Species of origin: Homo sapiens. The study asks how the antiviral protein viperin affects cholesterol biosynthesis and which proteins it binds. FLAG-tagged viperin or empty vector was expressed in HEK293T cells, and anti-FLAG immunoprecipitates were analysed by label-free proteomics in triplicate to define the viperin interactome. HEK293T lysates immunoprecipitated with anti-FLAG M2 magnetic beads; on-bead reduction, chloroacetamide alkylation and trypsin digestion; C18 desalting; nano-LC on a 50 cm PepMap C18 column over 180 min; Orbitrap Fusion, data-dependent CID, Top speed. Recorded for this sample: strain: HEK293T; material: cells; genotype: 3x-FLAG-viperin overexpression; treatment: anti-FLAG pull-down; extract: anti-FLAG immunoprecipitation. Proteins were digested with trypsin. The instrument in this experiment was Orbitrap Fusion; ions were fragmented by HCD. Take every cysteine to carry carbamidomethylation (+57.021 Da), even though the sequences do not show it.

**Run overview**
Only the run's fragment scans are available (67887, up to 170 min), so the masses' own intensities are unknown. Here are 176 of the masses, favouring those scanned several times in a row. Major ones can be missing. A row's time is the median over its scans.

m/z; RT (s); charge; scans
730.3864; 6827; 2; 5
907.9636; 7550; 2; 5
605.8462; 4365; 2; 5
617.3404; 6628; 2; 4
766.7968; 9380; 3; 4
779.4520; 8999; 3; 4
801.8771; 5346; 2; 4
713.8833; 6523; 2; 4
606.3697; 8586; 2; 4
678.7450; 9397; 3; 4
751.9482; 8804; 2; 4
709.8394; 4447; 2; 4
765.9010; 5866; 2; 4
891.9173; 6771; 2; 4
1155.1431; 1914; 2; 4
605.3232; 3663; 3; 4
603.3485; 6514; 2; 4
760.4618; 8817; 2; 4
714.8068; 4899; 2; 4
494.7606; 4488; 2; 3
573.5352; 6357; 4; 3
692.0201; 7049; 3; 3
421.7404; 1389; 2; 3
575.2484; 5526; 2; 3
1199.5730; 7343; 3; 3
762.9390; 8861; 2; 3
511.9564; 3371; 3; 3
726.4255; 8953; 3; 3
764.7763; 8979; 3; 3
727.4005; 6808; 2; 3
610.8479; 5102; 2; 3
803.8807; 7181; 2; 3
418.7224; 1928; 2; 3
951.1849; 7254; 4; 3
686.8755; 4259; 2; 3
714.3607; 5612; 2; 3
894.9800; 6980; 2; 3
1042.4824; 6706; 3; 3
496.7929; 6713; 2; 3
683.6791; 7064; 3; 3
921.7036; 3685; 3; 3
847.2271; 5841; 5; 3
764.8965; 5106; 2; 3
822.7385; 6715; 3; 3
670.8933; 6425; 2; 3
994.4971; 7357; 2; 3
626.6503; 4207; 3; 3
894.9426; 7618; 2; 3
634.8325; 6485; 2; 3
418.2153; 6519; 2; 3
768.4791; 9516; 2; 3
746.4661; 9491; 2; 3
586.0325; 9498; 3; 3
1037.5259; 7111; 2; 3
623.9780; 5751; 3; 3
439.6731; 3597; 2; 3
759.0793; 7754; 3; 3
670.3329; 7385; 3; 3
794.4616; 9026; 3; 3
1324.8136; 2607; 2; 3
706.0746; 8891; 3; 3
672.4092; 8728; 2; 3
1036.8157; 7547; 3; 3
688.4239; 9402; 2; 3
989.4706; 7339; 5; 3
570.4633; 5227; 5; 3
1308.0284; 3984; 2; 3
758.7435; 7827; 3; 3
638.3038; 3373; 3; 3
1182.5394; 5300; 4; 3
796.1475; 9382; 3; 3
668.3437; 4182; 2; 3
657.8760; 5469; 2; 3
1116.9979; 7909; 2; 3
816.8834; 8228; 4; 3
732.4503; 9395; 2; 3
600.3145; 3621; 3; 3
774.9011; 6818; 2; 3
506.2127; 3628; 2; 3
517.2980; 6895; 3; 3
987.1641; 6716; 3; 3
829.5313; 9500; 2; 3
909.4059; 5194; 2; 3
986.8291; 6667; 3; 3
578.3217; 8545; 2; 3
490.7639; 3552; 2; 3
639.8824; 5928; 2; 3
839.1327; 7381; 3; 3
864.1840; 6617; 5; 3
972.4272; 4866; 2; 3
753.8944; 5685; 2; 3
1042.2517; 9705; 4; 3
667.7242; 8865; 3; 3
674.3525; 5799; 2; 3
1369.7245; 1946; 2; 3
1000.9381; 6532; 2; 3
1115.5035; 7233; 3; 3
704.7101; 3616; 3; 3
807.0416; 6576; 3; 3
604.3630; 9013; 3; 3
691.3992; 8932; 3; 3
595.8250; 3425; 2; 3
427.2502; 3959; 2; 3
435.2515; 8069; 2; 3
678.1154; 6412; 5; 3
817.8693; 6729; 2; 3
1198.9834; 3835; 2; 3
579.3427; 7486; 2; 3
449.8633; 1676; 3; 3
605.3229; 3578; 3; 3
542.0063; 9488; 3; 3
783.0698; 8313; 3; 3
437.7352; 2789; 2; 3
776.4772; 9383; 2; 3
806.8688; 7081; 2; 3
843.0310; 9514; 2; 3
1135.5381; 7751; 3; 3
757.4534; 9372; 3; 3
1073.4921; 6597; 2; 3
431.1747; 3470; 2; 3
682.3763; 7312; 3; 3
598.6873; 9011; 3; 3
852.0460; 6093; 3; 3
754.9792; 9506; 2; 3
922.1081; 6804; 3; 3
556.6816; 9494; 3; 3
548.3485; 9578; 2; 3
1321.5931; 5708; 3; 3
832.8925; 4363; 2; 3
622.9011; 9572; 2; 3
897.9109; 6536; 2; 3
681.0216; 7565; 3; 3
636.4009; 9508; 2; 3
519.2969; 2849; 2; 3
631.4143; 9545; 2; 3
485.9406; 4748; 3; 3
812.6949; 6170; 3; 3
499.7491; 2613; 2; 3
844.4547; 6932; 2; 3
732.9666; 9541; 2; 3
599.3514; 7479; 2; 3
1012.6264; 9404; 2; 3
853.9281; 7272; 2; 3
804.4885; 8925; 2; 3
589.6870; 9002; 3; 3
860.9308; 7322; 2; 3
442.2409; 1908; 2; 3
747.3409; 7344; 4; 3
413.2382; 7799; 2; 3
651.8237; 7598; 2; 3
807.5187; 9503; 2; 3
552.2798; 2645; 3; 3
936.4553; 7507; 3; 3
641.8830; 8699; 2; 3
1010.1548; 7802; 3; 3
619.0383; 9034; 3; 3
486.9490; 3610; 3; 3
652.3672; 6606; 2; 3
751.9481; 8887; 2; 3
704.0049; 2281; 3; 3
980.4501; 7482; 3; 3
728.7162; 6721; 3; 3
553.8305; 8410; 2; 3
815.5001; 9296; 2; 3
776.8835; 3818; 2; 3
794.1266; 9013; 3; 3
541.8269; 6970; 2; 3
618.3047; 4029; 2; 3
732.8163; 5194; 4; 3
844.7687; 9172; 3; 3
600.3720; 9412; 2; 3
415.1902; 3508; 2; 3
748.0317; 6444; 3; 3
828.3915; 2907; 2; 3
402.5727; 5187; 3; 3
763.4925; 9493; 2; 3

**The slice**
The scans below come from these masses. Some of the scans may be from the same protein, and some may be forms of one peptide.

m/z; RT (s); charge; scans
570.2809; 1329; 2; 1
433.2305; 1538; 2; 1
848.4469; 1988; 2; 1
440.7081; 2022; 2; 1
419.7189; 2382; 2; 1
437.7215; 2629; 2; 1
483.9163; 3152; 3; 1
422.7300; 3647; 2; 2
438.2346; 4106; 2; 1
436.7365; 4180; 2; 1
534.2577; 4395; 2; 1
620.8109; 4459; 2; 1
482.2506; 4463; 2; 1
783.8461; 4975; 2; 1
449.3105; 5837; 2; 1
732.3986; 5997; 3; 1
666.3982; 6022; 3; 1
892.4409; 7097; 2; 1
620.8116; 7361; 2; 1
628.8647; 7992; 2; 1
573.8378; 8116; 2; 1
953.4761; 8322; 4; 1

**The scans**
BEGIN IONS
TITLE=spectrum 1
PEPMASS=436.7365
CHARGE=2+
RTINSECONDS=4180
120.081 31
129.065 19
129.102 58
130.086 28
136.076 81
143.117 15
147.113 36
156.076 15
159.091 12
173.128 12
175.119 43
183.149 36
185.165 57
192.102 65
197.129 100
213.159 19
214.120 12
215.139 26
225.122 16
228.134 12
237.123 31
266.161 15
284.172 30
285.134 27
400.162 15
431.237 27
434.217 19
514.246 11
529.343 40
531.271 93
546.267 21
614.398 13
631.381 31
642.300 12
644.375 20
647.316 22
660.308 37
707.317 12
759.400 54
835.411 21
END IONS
Possible peptides:
- LVEPMAGR, 98%
Source protein: ATP-binding cassette sub-family C member 11 (ABCC11, Q96J66)
Fragment matches:
ion	m/z
y5	531.271
a2	185.165
y1	175.119
y6	660.308
b2	213.159
y4	434.217
y6-H2O	642.300
y5-NH3	514.246

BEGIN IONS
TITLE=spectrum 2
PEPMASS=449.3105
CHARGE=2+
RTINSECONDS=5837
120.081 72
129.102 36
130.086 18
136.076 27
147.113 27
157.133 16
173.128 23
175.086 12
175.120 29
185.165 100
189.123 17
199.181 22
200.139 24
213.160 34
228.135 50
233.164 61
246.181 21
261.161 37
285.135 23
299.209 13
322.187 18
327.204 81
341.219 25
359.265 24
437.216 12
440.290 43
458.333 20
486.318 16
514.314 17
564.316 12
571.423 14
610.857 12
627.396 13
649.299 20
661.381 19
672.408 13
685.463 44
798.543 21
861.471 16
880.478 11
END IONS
Possible peptides:
- VLNLVIVK, 99%
Source protein: Small ribosomal subunit protein eS6 (RPS6, P62753)
Fragment matches:
ion	m/z
a2	185.165
b3	327.204
LN internal	228.135
y6	685.463
b4	440.290
y1-H2O	129.102
b2	213.160
y1	147.113
LNL internal	341.219
y3	359.265
LN-CO internal	200.139
y2	246.181
y7	798.543
y4	458.333
y1-NH3	130.086
y5	571.423
a3	299.209

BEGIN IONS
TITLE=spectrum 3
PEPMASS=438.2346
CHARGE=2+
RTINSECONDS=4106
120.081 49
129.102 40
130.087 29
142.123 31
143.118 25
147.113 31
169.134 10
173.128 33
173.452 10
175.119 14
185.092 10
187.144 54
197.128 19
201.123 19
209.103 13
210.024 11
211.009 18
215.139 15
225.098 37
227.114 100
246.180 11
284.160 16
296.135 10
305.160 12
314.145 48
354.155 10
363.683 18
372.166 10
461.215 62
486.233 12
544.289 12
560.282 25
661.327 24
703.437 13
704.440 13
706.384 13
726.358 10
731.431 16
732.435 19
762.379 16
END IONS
Possible peptides:
- ITTVFSHA, 99%
Source protein: Small ribosomal subunit protein eS27 (RPS27, P42677) (or a close relative)
Fragment matches:
ion	m/z
y2	227.114
y4	461.215
a2	187.144
imm. F	120.081
y3	314.145
SH internal	225.098
TV-CO internal	173.128
y5	560.282
y6	661.327
TV internal	201.123
b2-H2O	197.128
y7	762.379
b2	215.139
y2-H2O	209.103
FSH internal	372.166
FSH-H2O internal	354.155
y3-H2O	296.135

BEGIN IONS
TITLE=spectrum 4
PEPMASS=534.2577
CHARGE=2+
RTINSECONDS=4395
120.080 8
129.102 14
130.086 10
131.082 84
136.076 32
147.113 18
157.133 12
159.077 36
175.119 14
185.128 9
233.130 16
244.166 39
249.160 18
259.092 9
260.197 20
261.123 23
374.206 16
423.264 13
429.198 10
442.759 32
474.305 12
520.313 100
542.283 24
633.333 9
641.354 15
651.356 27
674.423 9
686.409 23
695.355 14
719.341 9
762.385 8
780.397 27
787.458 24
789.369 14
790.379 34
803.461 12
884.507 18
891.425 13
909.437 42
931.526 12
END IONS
Possible peptides:
- SAEEMPYLK, 99%
Source protein: 6-phosphofructo-2-kinase/fructose-2,6-bisphosphatase 3 (PFKFB3, Q16875)
Fragment matches:
ion	m/z
y4	520.313
a2	131.082
y7	909.437
b2	159.077
imm. Y	136.076
y5	651.356
y6	780.397
PY internal	261.123
y2	260.197
y1	147.113
PY-CO internal	233.130
PYL internal	374.206
y1-H2O	129.102
y7-H2O	891.425
y3	423.264
y1-NH3	130.086
EE internal	259.092
y6-H2O	762.385

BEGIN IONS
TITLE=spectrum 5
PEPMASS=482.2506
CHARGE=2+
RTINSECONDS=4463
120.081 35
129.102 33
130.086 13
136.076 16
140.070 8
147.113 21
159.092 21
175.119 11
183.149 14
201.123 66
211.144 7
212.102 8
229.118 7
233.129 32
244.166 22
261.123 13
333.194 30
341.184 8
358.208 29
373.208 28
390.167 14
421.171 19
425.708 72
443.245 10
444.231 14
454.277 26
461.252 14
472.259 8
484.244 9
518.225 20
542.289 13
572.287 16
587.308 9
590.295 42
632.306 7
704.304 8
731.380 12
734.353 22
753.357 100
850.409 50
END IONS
Possible peptides:
- LPYEQWK, 99%
Source protein: 6-phosphofructo-2-kinase/fructose-2,6-bisphosphatase 3 (PFKFB3, Q16875)
Fragment matches:
ion	m/z
y5	753.357
y6^2+	425.708
y6	850.409
y4	590.295
y1-H2O	129.102
PY-CO internal	233.129
y2	333.194
imm. W	159.092
y1	147.113
PYEQ internal	518.225
YEQ internal	421.171
imm. Y	136.076
y4-H2O	572.287
y3	461.252
PYE internal	390.167
a2	183.149
PY internal	261.123
y1-NH3	130.086
PYEQW internal	704.304
b2	211.144

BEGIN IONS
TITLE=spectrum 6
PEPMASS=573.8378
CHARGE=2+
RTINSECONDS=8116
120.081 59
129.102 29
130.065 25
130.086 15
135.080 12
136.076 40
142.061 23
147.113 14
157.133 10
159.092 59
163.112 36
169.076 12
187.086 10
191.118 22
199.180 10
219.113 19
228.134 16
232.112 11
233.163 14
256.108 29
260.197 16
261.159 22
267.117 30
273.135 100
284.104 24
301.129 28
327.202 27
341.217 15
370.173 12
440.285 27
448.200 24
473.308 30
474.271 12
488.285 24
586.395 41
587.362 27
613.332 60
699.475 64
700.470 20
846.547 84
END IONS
Possible peptides:
- NWFIINVIK, 99%
Source protein: Prenylcysteine oxidase 1 (PCYOX1, Q9UHG3)
Fragment matches:
ion	m/z
a2	273.135
y7	846.547
y6	699.475
imm. F	120.081
imm. W	159.092
y5	586.395
y4	473.308
y1-H2O	129.102
b2	301.129
IINV internal	440.285
INV internal	327.202
b2-NH3	284.104
b3	448.200
FIIN internal	488.285
FI internal	261.159
y2	260.197
IN internal	228.134
IIN internal	341.217
y1-NH3	130.086
y1	147.113
FI-CO internal	233.163

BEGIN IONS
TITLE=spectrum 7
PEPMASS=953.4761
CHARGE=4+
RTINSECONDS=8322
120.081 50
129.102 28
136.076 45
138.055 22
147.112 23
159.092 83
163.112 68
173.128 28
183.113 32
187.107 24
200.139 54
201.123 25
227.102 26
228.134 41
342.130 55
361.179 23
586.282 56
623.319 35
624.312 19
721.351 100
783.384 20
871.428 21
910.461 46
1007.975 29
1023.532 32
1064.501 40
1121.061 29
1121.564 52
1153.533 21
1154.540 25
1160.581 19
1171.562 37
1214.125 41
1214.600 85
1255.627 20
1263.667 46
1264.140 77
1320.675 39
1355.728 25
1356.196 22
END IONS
Possible peptides: no confident match

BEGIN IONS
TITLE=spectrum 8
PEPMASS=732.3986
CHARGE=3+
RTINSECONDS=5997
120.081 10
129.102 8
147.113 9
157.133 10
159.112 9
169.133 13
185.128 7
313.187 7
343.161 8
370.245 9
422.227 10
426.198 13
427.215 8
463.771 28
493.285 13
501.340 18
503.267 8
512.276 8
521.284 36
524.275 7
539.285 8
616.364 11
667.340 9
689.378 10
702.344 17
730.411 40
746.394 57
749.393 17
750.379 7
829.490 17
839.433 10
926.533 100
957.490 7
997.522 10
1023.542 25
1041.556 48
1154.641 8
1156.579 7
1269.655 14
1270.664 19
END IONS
Possible peptides:
- LAQAHPAGPPTLDPVNDLQLK, 99%
Source protein: Superkiller complex protein 2 (SKIC2, Q15477)
Fragment matches:
ion	m/z
y8	926.533
b8	746.394
b11	1041.556
y6	730.411
b5	521.284
y8^2+	463.771
b11-H2O	1023.542
b13 13C	1270.664
y4	501.340
b13	1269.655
a5	493.285
DPVN internal	426.198
y5	616.364
a2	157.133
y19-NH3^2+	997.522
b9^2+	422.227
b7	689.378
y1	147.113
PVNDLQ internal	667.340
y3-H2O	370.245
b11-H2O^2+	512.276
NDL internal	343.161
PVNDL internal	539.285
b12	1154.641
b5-H2O	503.267
y1-H2O	129.102
b2	185.128
PPTLD internal	524.275
b3	313.187

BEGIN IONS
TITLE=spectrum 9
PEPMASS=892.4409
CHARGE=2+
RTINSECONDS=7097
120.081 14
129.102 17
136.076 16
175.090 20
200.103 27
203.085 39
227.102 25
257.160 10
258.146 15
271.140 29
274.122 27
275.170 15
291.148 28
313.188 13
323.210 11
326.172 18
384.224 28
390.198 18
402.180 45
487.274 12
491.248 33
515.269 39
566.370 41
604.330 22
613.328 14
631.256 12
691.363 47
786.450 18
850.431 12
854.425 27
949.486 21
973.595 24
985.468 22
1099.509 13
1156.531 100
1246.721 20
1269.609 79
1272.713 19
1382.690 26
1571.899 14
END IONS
Possible peptides:
- MAAQIIGNMYSLTDQK, 99%
Source protein: Stalled ribosome sensor GCN1 (GCN1, Q92616)
Fragment matches:
ion	m/z
y10	1156.531
y11	1269.609
y6	691.363
b4	402.180
b5	515.269
b2	203.085
y4	491.248
AAQ internal	271.140
AAQI internal	384.224
b3	274.122
y7	854.425
AQ internal	200.103
y12	1382.690
y5	604.330
y8	985.468
a2	175.090
y3	390.198
y1-H2O	129.102
imm. Y	136.076
y2	275.170
y2-NH3	258.146
AQI internal	313.188
y9	1099.509
y2-H2O	257.160

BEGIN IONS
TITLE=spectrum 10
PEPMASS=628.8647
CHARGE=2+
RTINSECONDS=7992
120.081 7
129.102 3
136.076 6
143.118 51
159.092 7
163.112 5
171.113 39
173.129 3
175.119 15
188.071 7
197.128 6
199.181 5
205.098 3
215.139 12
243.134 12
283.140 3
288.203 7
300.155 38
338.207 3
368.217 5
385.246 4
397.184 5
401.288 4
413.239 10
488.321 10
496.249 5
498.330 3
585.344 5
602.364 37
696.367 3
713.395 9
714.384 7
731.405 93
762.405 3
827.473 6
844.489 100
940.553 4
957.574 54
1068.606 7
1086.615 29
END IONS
Possible peptides:
- GLELLENSLLR, 99%
Source protein: Glomulin (GLMN, Q92990)
Fragment matches:
ion	m/z
y7	844.489
y6	731.405
y8	957.574
a2	143.118
b2	171.113
b3	300.155
y5	602.364
y9	1086.615
y1	175.119
LE-CO internal	215.139
LE internal	243.134
b4	413.239
y4	488.321
y6-H2O	713.395
y9-H2O	1068.606
y2	288.203
y6-NH3	714.384
a4	385.246
y3	401.288
y8-NH3	940.553

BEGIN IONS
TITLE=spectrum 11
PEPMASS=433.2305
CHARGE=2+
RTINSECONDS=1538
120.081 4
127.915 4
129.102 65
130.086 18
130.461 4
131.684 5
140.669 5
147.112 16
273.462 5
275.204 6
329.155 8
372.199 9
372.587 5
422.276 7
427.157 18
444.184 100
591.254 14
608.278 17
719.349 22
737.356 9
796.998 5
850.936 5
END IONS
Possible peptides:
- RGDDFKK, 99%
Source protein: UBX domain-containing protein 4 (UBXN4, Q92575)
Fragment matches:
ion	m/z
b4	444.184
y1-H2O	129.102
b6	719.349
b4-NH3	427.157
y1-NH3	130.086
y1	147.112
b5	591.254
b3	329.155
y3	422.276
y2	275.204
imm. F	120.081

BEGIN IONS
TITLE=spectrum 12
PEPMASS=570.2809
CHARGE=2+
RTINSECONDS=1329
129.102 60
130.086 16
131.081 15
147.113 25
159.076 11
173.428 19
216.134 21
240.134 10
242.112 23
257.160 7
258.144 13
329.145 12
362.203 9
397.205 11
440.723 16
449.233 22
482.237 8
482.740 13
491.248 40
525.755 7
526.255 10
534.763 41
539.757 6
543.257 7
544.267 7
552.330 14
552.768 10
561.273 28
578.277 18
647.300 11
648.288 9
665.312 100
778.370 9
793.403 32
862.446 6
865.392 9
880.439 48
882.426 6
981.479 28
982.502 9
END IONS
Possible peptides:
- ASTSKSESSQK, 99%
Source protein: Small ribosomal subunit protein eS6 (RPS6, P62753)
Fragment matches:
ion	m/z
y6	665.312
y1-H2O	129.102
y8	880.439
y10^2+	534.763
y9^2+	491.248
y7	793.403
y9	981.479
parent-H2O^2+	561.273
y1	147.113
b3-H2O	242.112
y4	449.233
SK internal	216.134
y5	578.277
y8^2+	440.723
y1-NH3	130.086
a2	131.081
y9-NH3^2+	482.740
y2-NH3	258.144
b4-H2O	329.145
b2	159.076
y6-H2O	647.300
y7^2+	397.205
y10-NH3^2+	526.255
y6-NH3	648.288
y3	362.203
b8	778.370
b9	865.392
y9-H2O^2+	482.237
b6-H2O	544.267
y2-H2O	257.160
y10-H2O^2+	525.755

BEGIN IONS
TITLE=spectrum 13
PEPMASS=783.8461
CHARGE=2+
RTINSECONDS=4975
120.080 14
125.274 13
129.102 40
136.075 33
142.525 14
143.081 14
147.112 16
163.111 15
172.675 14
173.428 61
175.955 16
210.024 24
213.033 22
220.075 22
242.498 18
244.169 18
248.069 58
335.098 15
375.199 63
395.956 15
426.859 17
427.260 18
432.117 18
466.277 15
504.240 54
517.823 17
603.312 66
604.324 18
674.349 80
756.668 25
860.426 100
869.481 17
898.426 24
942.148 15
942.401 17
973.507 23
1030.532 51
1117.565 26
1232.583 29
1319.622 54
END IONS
Possible peptides:
- SCSDSGLWAVEGGNK, 99%
Source protein: Prenylcysteine oxidase 1 (PCYOX1, Q9UHG3)
Fragment matches:
ion	m/z
y8	860.426
y7	674.349
y6	603.312
y4	375.199
b2	248.069
y13	1319.622
y5	504.240
y10	1030.532
y1-H2O	129.102
y12	1232.583
y11	1117.565
y9	973.507
a2	220.075
b4-H2O	432.117
y1	147.112
b3	335.098

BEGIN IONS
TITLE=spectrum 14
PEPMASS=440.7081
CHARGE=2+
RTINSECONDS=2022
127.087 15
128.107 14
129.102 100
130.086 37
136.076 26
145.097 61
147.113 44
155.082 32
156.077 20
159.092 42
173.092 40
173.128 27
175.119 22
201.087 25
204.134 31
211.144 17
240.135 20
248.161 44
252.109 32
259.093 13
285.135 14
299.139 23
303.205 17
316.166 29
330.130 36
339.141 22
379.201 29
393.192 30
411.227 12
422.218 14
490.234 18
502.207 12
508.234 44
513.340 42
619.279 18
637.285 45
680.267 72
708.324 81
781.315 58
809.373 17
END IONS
Possible peptides:
- ATAEEMTK, 99%
Source protein: Histone deacetylase 2 (HDAC2, Q92769)
Fragment matches:
ion	m/z
y1-H2O	129.102
y6	708.324
a2	145.097
y5	637.285
y2	248.161
y1	147.113
b2	173.092
y1-NH3	130.086
AEE internal	330.130
b2-H2O	155.082
y3	379.201
AE internal	201.087
y5-H2O	619.279
y4-H2O	490.234
y7	809.373
EE internal	259.093

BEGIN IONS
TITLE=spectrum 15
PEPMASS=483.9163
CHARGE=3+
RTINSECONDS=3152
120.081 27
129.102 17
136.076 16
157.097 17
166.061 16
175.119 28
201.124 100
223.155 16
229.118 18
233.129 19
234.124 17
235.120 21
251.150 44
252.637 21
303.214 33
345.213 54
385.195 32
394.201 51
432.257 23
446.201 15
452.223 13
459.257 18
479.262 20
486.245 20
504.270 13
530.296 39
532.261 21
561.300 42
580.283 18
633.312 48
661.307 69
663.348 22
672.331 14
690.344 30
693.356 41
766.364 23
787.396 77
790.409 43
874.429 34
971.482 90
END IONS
Possible peptides:
- DLLHPSPEEEKR, 99%
Source protein: Small ribosomal subunit protein eS27 (RPS27, P42677)
Fragment matches:
ion	m/z
a2	201.124
y8	971.482
y6	787.396
y6^2+	394.201
LH internal	251.150
y4	561.300
y7	874.429
y2	303.214
y6-H2O^2+	385.195
y5	690.344
y1	175.119
y3	432.257
b6	663.348
HP internal	235.120
b4	479.262
y8^2+	486.245
b2	229.118
LH-CO internal	223.155
y5-H2O	672.331
Another precursor seems to contribute: GGNRFEPYANPTK [z=3] - y3 345.213, y4 459.257, y5 530.296, b5 532.261, b6 661.307, y6 693.356, y7 790.409

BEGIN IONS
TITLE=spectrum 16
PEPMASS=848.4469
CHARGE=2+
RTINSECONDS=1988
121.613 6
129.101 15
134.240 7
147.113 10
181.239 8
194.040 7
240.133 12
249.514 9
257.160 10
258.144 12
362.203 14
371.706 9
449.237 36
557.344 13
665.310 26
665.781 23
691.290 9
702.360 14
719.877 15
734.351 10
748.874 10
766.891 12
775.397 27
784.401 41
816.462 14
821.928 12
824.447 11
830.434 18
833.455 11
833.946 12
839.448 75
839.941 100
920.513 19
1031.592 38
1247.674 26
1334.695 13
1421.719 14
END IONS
Against scan 12, this peptide measures about 556.33 Da heavier. The peaks in common include scan 12's y1, y3, y4 and y6. Shifted by that mass: that scan's b8 to 1334.695 (b13 here), b9 to 1421.719 (b14 here).
Possible peptides:
- LSSLRASTSKSESSQK, 90%
Source protein: Small ribosomal subunit protein eS6 (RPS6, P62753)
Fragment matches:
ion	m/z
parent-NH3^2+	839.941
parent-H2O^2+	839.448
b10	1031.592
y4	449.237
b15^2+	775.397
y6	665.310
b12	1247.674
y1-H2O	129.101
b14	1421.719
y3	362.203
b14-H2O^2+	702.360
b8	816.462
b13	1334.695
b5	557.344
y2-NH3	258.144
b15-NH3^2+	766.891
y2-H2O	257.160
y1	147.113

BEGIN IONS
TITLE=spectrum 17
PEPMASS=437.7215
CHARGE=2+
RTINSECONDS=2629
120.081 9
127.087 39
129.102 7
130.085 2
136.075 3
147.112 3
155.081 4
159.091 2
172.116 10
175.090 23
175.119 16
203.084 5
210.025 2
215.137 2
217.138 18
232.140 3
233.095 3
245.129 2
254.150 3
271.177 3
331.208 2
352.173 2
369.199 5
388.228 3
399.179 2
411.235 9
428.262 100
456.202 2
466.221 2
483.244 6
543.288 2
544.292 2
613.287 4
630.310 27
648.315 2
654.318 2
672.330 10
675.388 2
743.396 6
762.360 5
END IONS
Possible peptides:
- MIFNHGR, 99%
Source protein: Glomulin (GLMN, Q92990)
Fragment matches:
ion	m/z
y5	630.310
a2	217.138
y1	175.119
imm. F	120.081
y4	483.244
y6	743.396
y3	369.199
y5-NH3	613.287
y2	232.140
FNH internal	399.179
y4-NH3	466.221
y3-NH3	352.173
b2	245.129
Another precursor seems to contribute: AMEDPGVR [z=2] - b2 203.084, y3 331.208, y4 428.262, y5 543.288, y6 672.330

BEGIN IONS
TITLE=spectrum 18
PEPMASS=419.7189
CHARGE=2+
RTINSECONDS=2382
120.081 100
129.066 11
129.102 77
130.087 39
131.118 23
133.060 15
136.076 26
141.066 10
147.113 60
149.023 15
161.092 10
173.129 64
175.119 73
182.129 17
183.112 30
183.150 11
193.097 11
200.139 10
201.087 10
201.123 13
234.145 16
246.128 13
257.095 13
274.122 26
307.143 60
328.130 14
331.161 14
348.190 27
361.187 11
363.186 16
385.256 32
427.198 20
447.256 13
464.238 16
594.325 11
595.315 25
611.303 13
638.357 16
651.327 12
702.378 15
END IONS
Possible peptides:
- QVFTSEK, 98%
Source protein: Stalled ribosome sensor GCN1 (GCN1, Q92616)
Fragment matches:
ion	m/z
imm. F	120.081
y1-H2O	129.102
y1	147.113
y1-NH3	130.087
VFT internal	348.190
y4	464.238
y3	363.186
y5	611.303
a2	200.139

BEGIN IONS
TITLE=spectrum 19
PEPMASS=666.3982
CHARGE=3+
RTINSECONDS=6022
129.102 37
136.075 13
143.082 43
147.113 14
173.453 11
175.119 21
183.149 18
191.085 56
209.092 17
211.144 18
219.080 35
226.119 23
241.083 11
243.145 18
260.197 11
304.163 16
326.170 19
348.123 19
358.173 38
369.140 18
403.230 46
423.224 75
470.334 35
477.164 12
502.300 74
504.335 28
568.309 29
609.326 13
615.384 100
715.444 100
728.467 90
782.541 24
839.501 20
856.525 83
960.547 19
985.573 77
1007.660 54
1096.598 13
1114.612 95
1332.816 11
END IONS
Possible peptides:
- NKDPLPPLDPQAIKPILK, 99%
Source protein: Stalled ribosome sensor GCN1 (GCN1, Q92616)
Fragment matches:
ion	m/z
y13^2+	715.444
DPLP internal	423.224
y9	1007.660
b3	358.173
y1-H2O	129.102
y4	470.334
b5	568.309
y9^2+	504.335
y7	782.541
b2-NH3	226.119
DPL internal	326.170
b2	243.145
y1	147.113
y2	260.197
y12	1332.816

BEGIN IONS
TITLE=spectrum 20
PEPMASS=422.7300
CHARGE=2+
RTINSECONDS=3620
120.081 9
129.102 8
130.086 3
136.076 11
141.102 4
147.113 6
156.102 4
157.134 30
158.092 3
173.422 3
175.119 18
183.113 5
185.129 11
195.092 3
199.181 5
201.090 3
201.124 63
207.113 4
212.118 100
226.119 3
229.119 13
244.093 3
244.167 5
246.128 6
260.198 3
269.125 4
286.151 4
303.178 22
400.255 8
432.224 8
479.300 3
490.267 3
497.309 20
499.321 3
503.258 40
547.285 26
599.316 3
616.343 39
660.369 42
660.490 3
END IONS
Possible peptides:
- DLLAEQR, 99%
Source protein: Protein THEM6 (THEM6, Q8WUY1)
Fragment matches:
ion	m/z
a2	201.124
y4	503.258
y5	616.343
y2	303.178
y1	175.119
b2	229.119
y3	432.224
y2-NH3	286.151
y1-NH3	158.092
y5-NH3	599.316

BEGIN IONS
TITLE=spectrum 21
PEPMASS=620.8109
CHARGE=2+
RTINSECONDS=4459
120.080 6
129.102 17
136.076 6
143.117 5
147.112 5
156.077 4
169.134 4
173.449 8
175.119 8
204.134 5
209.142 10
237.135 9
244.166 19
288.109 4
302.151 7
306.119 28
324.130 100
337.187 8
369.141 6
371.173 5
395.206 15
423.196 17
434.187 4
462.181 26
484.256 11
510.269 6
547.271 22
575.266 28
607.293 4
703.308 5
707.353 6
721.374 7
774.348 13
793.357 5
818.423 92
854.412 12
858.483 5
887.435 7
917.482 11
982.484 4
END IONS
Possible peptides:
- GEHVPGFCLPK, 99%
Source protein: Stalled ribosome sensor GCN1 (GCN1, Q92616)
Fragment matches:
ion	m/z
b3	324.130
y7	818.423
b3-H2O	306.119
PGFCL internal	575.266
PGFC internal	462.181
y2	244.166
y1-H2O	129.102
b4	423.196
a4	395.206
y8	917.482
HV-CO internal	209.142
HV internal	237.135
y6	721.374
PGF internal	302.151
imm. F	120.080
y1	147.112
CLP internal	371.173

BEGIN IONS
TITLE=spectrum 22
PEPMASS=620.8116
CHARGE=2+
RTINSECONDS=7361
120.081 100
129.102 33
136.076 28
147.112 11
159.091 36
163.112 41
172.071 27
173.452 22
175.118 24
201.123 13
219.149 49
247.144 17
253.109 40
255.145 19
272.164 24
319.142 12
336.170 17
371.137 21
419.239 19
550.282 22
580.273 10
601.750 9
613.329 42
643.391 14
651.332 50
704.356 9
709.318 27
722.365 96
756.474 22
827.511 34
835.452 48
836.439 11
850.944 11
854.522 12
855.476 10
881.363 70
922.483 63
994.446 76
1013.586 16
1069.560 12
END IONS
Possible peptides:
- GNFSLATMFPR, 99%
Source protein: UBX domain-containing protein 4 (UBXN4, Q92575)
Fragment matches:
ion	m/z
imm. F	120.081
y6	722.365
y8	922.483
y5	651.332
y7	835.452
b2	172.071
y1	175.118
y4	550.282
y3	419.239
y2-NH3	255.145
SL internal	201.123
b3	319.142
y9	1069.560
y6-H2O	704.356

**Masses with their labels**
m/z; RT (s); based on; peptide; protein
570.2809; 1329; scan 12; ASTSKSESSQK; RPS6
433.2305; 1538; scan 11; RGDDFKK; UBXN4
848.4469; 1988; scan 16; LSSLRASTSKSESSQK; RPS6
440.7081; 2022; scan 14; ATAEEMTK; HDAC2
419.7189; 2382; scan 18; QVFTSEK; GCN1
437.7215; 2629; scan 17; MIFNHGR; GLMN
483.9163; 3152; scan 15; DLLHPSPEEEKR; RPS27
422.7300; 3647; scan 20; DLLAEQR; THEM6
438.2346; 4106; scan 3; ITTVFSHA; RPS27 (or a close relative)
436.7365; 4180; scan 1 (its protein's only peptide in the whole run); LVEPMAGR; ABCC11 (rests on one peptide)
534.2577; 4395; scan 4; SAEEMPYLK; PFKFB3
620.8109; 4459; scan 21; GEHVPGFCLPK; GCN1
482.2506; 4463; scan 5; LPYEQWK; PFKFB3
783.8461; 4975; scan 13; SCSDSGLWAVEGGNK; PCYOX1
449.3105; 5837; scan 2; VLNLVIVK; RPS6
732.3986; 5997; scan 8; LAQAHPAGPPTLDPVNDLQLK; SKIC2
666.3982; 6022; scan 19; NKDPLPPLDPQAIKPILK; GCN1
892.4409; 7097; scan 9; MAAQIIGNMYSLTDQK; GCN1
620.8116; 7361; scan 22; GNFSLATMFPR; UBXN4
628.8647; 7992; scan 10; GLELLENSLLR; GLMN
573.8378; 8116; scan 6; NWFIINVIK; PCYOX1
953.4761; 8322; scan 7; unknown; -

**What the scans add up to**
- Scans 2, 12 and 16: 3 peptides of Small ribosomal subunit protein eS6 (RPS6, P62753). These scans cover residues 108-115 and 234-249 of its 249 residues.
- Scans 3 and 15: 2 peptides of Small ribosomal subunit protein eS27 (RPS27, P42677). These scans cover residues 6-17 and 43-50 of its 84 residues. 1 of the peptides could also come from a close relative.
- Scans 4 and 5: 2 peptides of 6-phosphofructo-2-kinase/fructose-2,6-bisphosphatase 3 (PFKFB3, Q16875). These scans cover residues 313-319 and 403-411 of its 520 residues.
- Scans 6 and 13: 2 peptides of Prenylcysteine oxidase 1 (PCYOX1, Q9UHG3). These scans cover residues 132-140 and 241-255 of its 505 residues.
- Scans 9, 18, 19 and 21: 4 peptides of Stalled ribosome sensor GCN1 (GCN1, Q92616). These scans cover residues 523-529, 1634-1649, 2248-2258 and 2578-2595 of its 2671 residues.
- Scans 10 and 17: 2 peptides of Glomulin (GLMN, Q92990). These scans cover residues 258-264 and 335-345 of its 594 residues.
- Scans 11 and 22: 2 peptides of UBX domain-containing protein 4 (UBXN4, Q92575). These scans cover residues 358-368 and 474-480 of its 508 residues.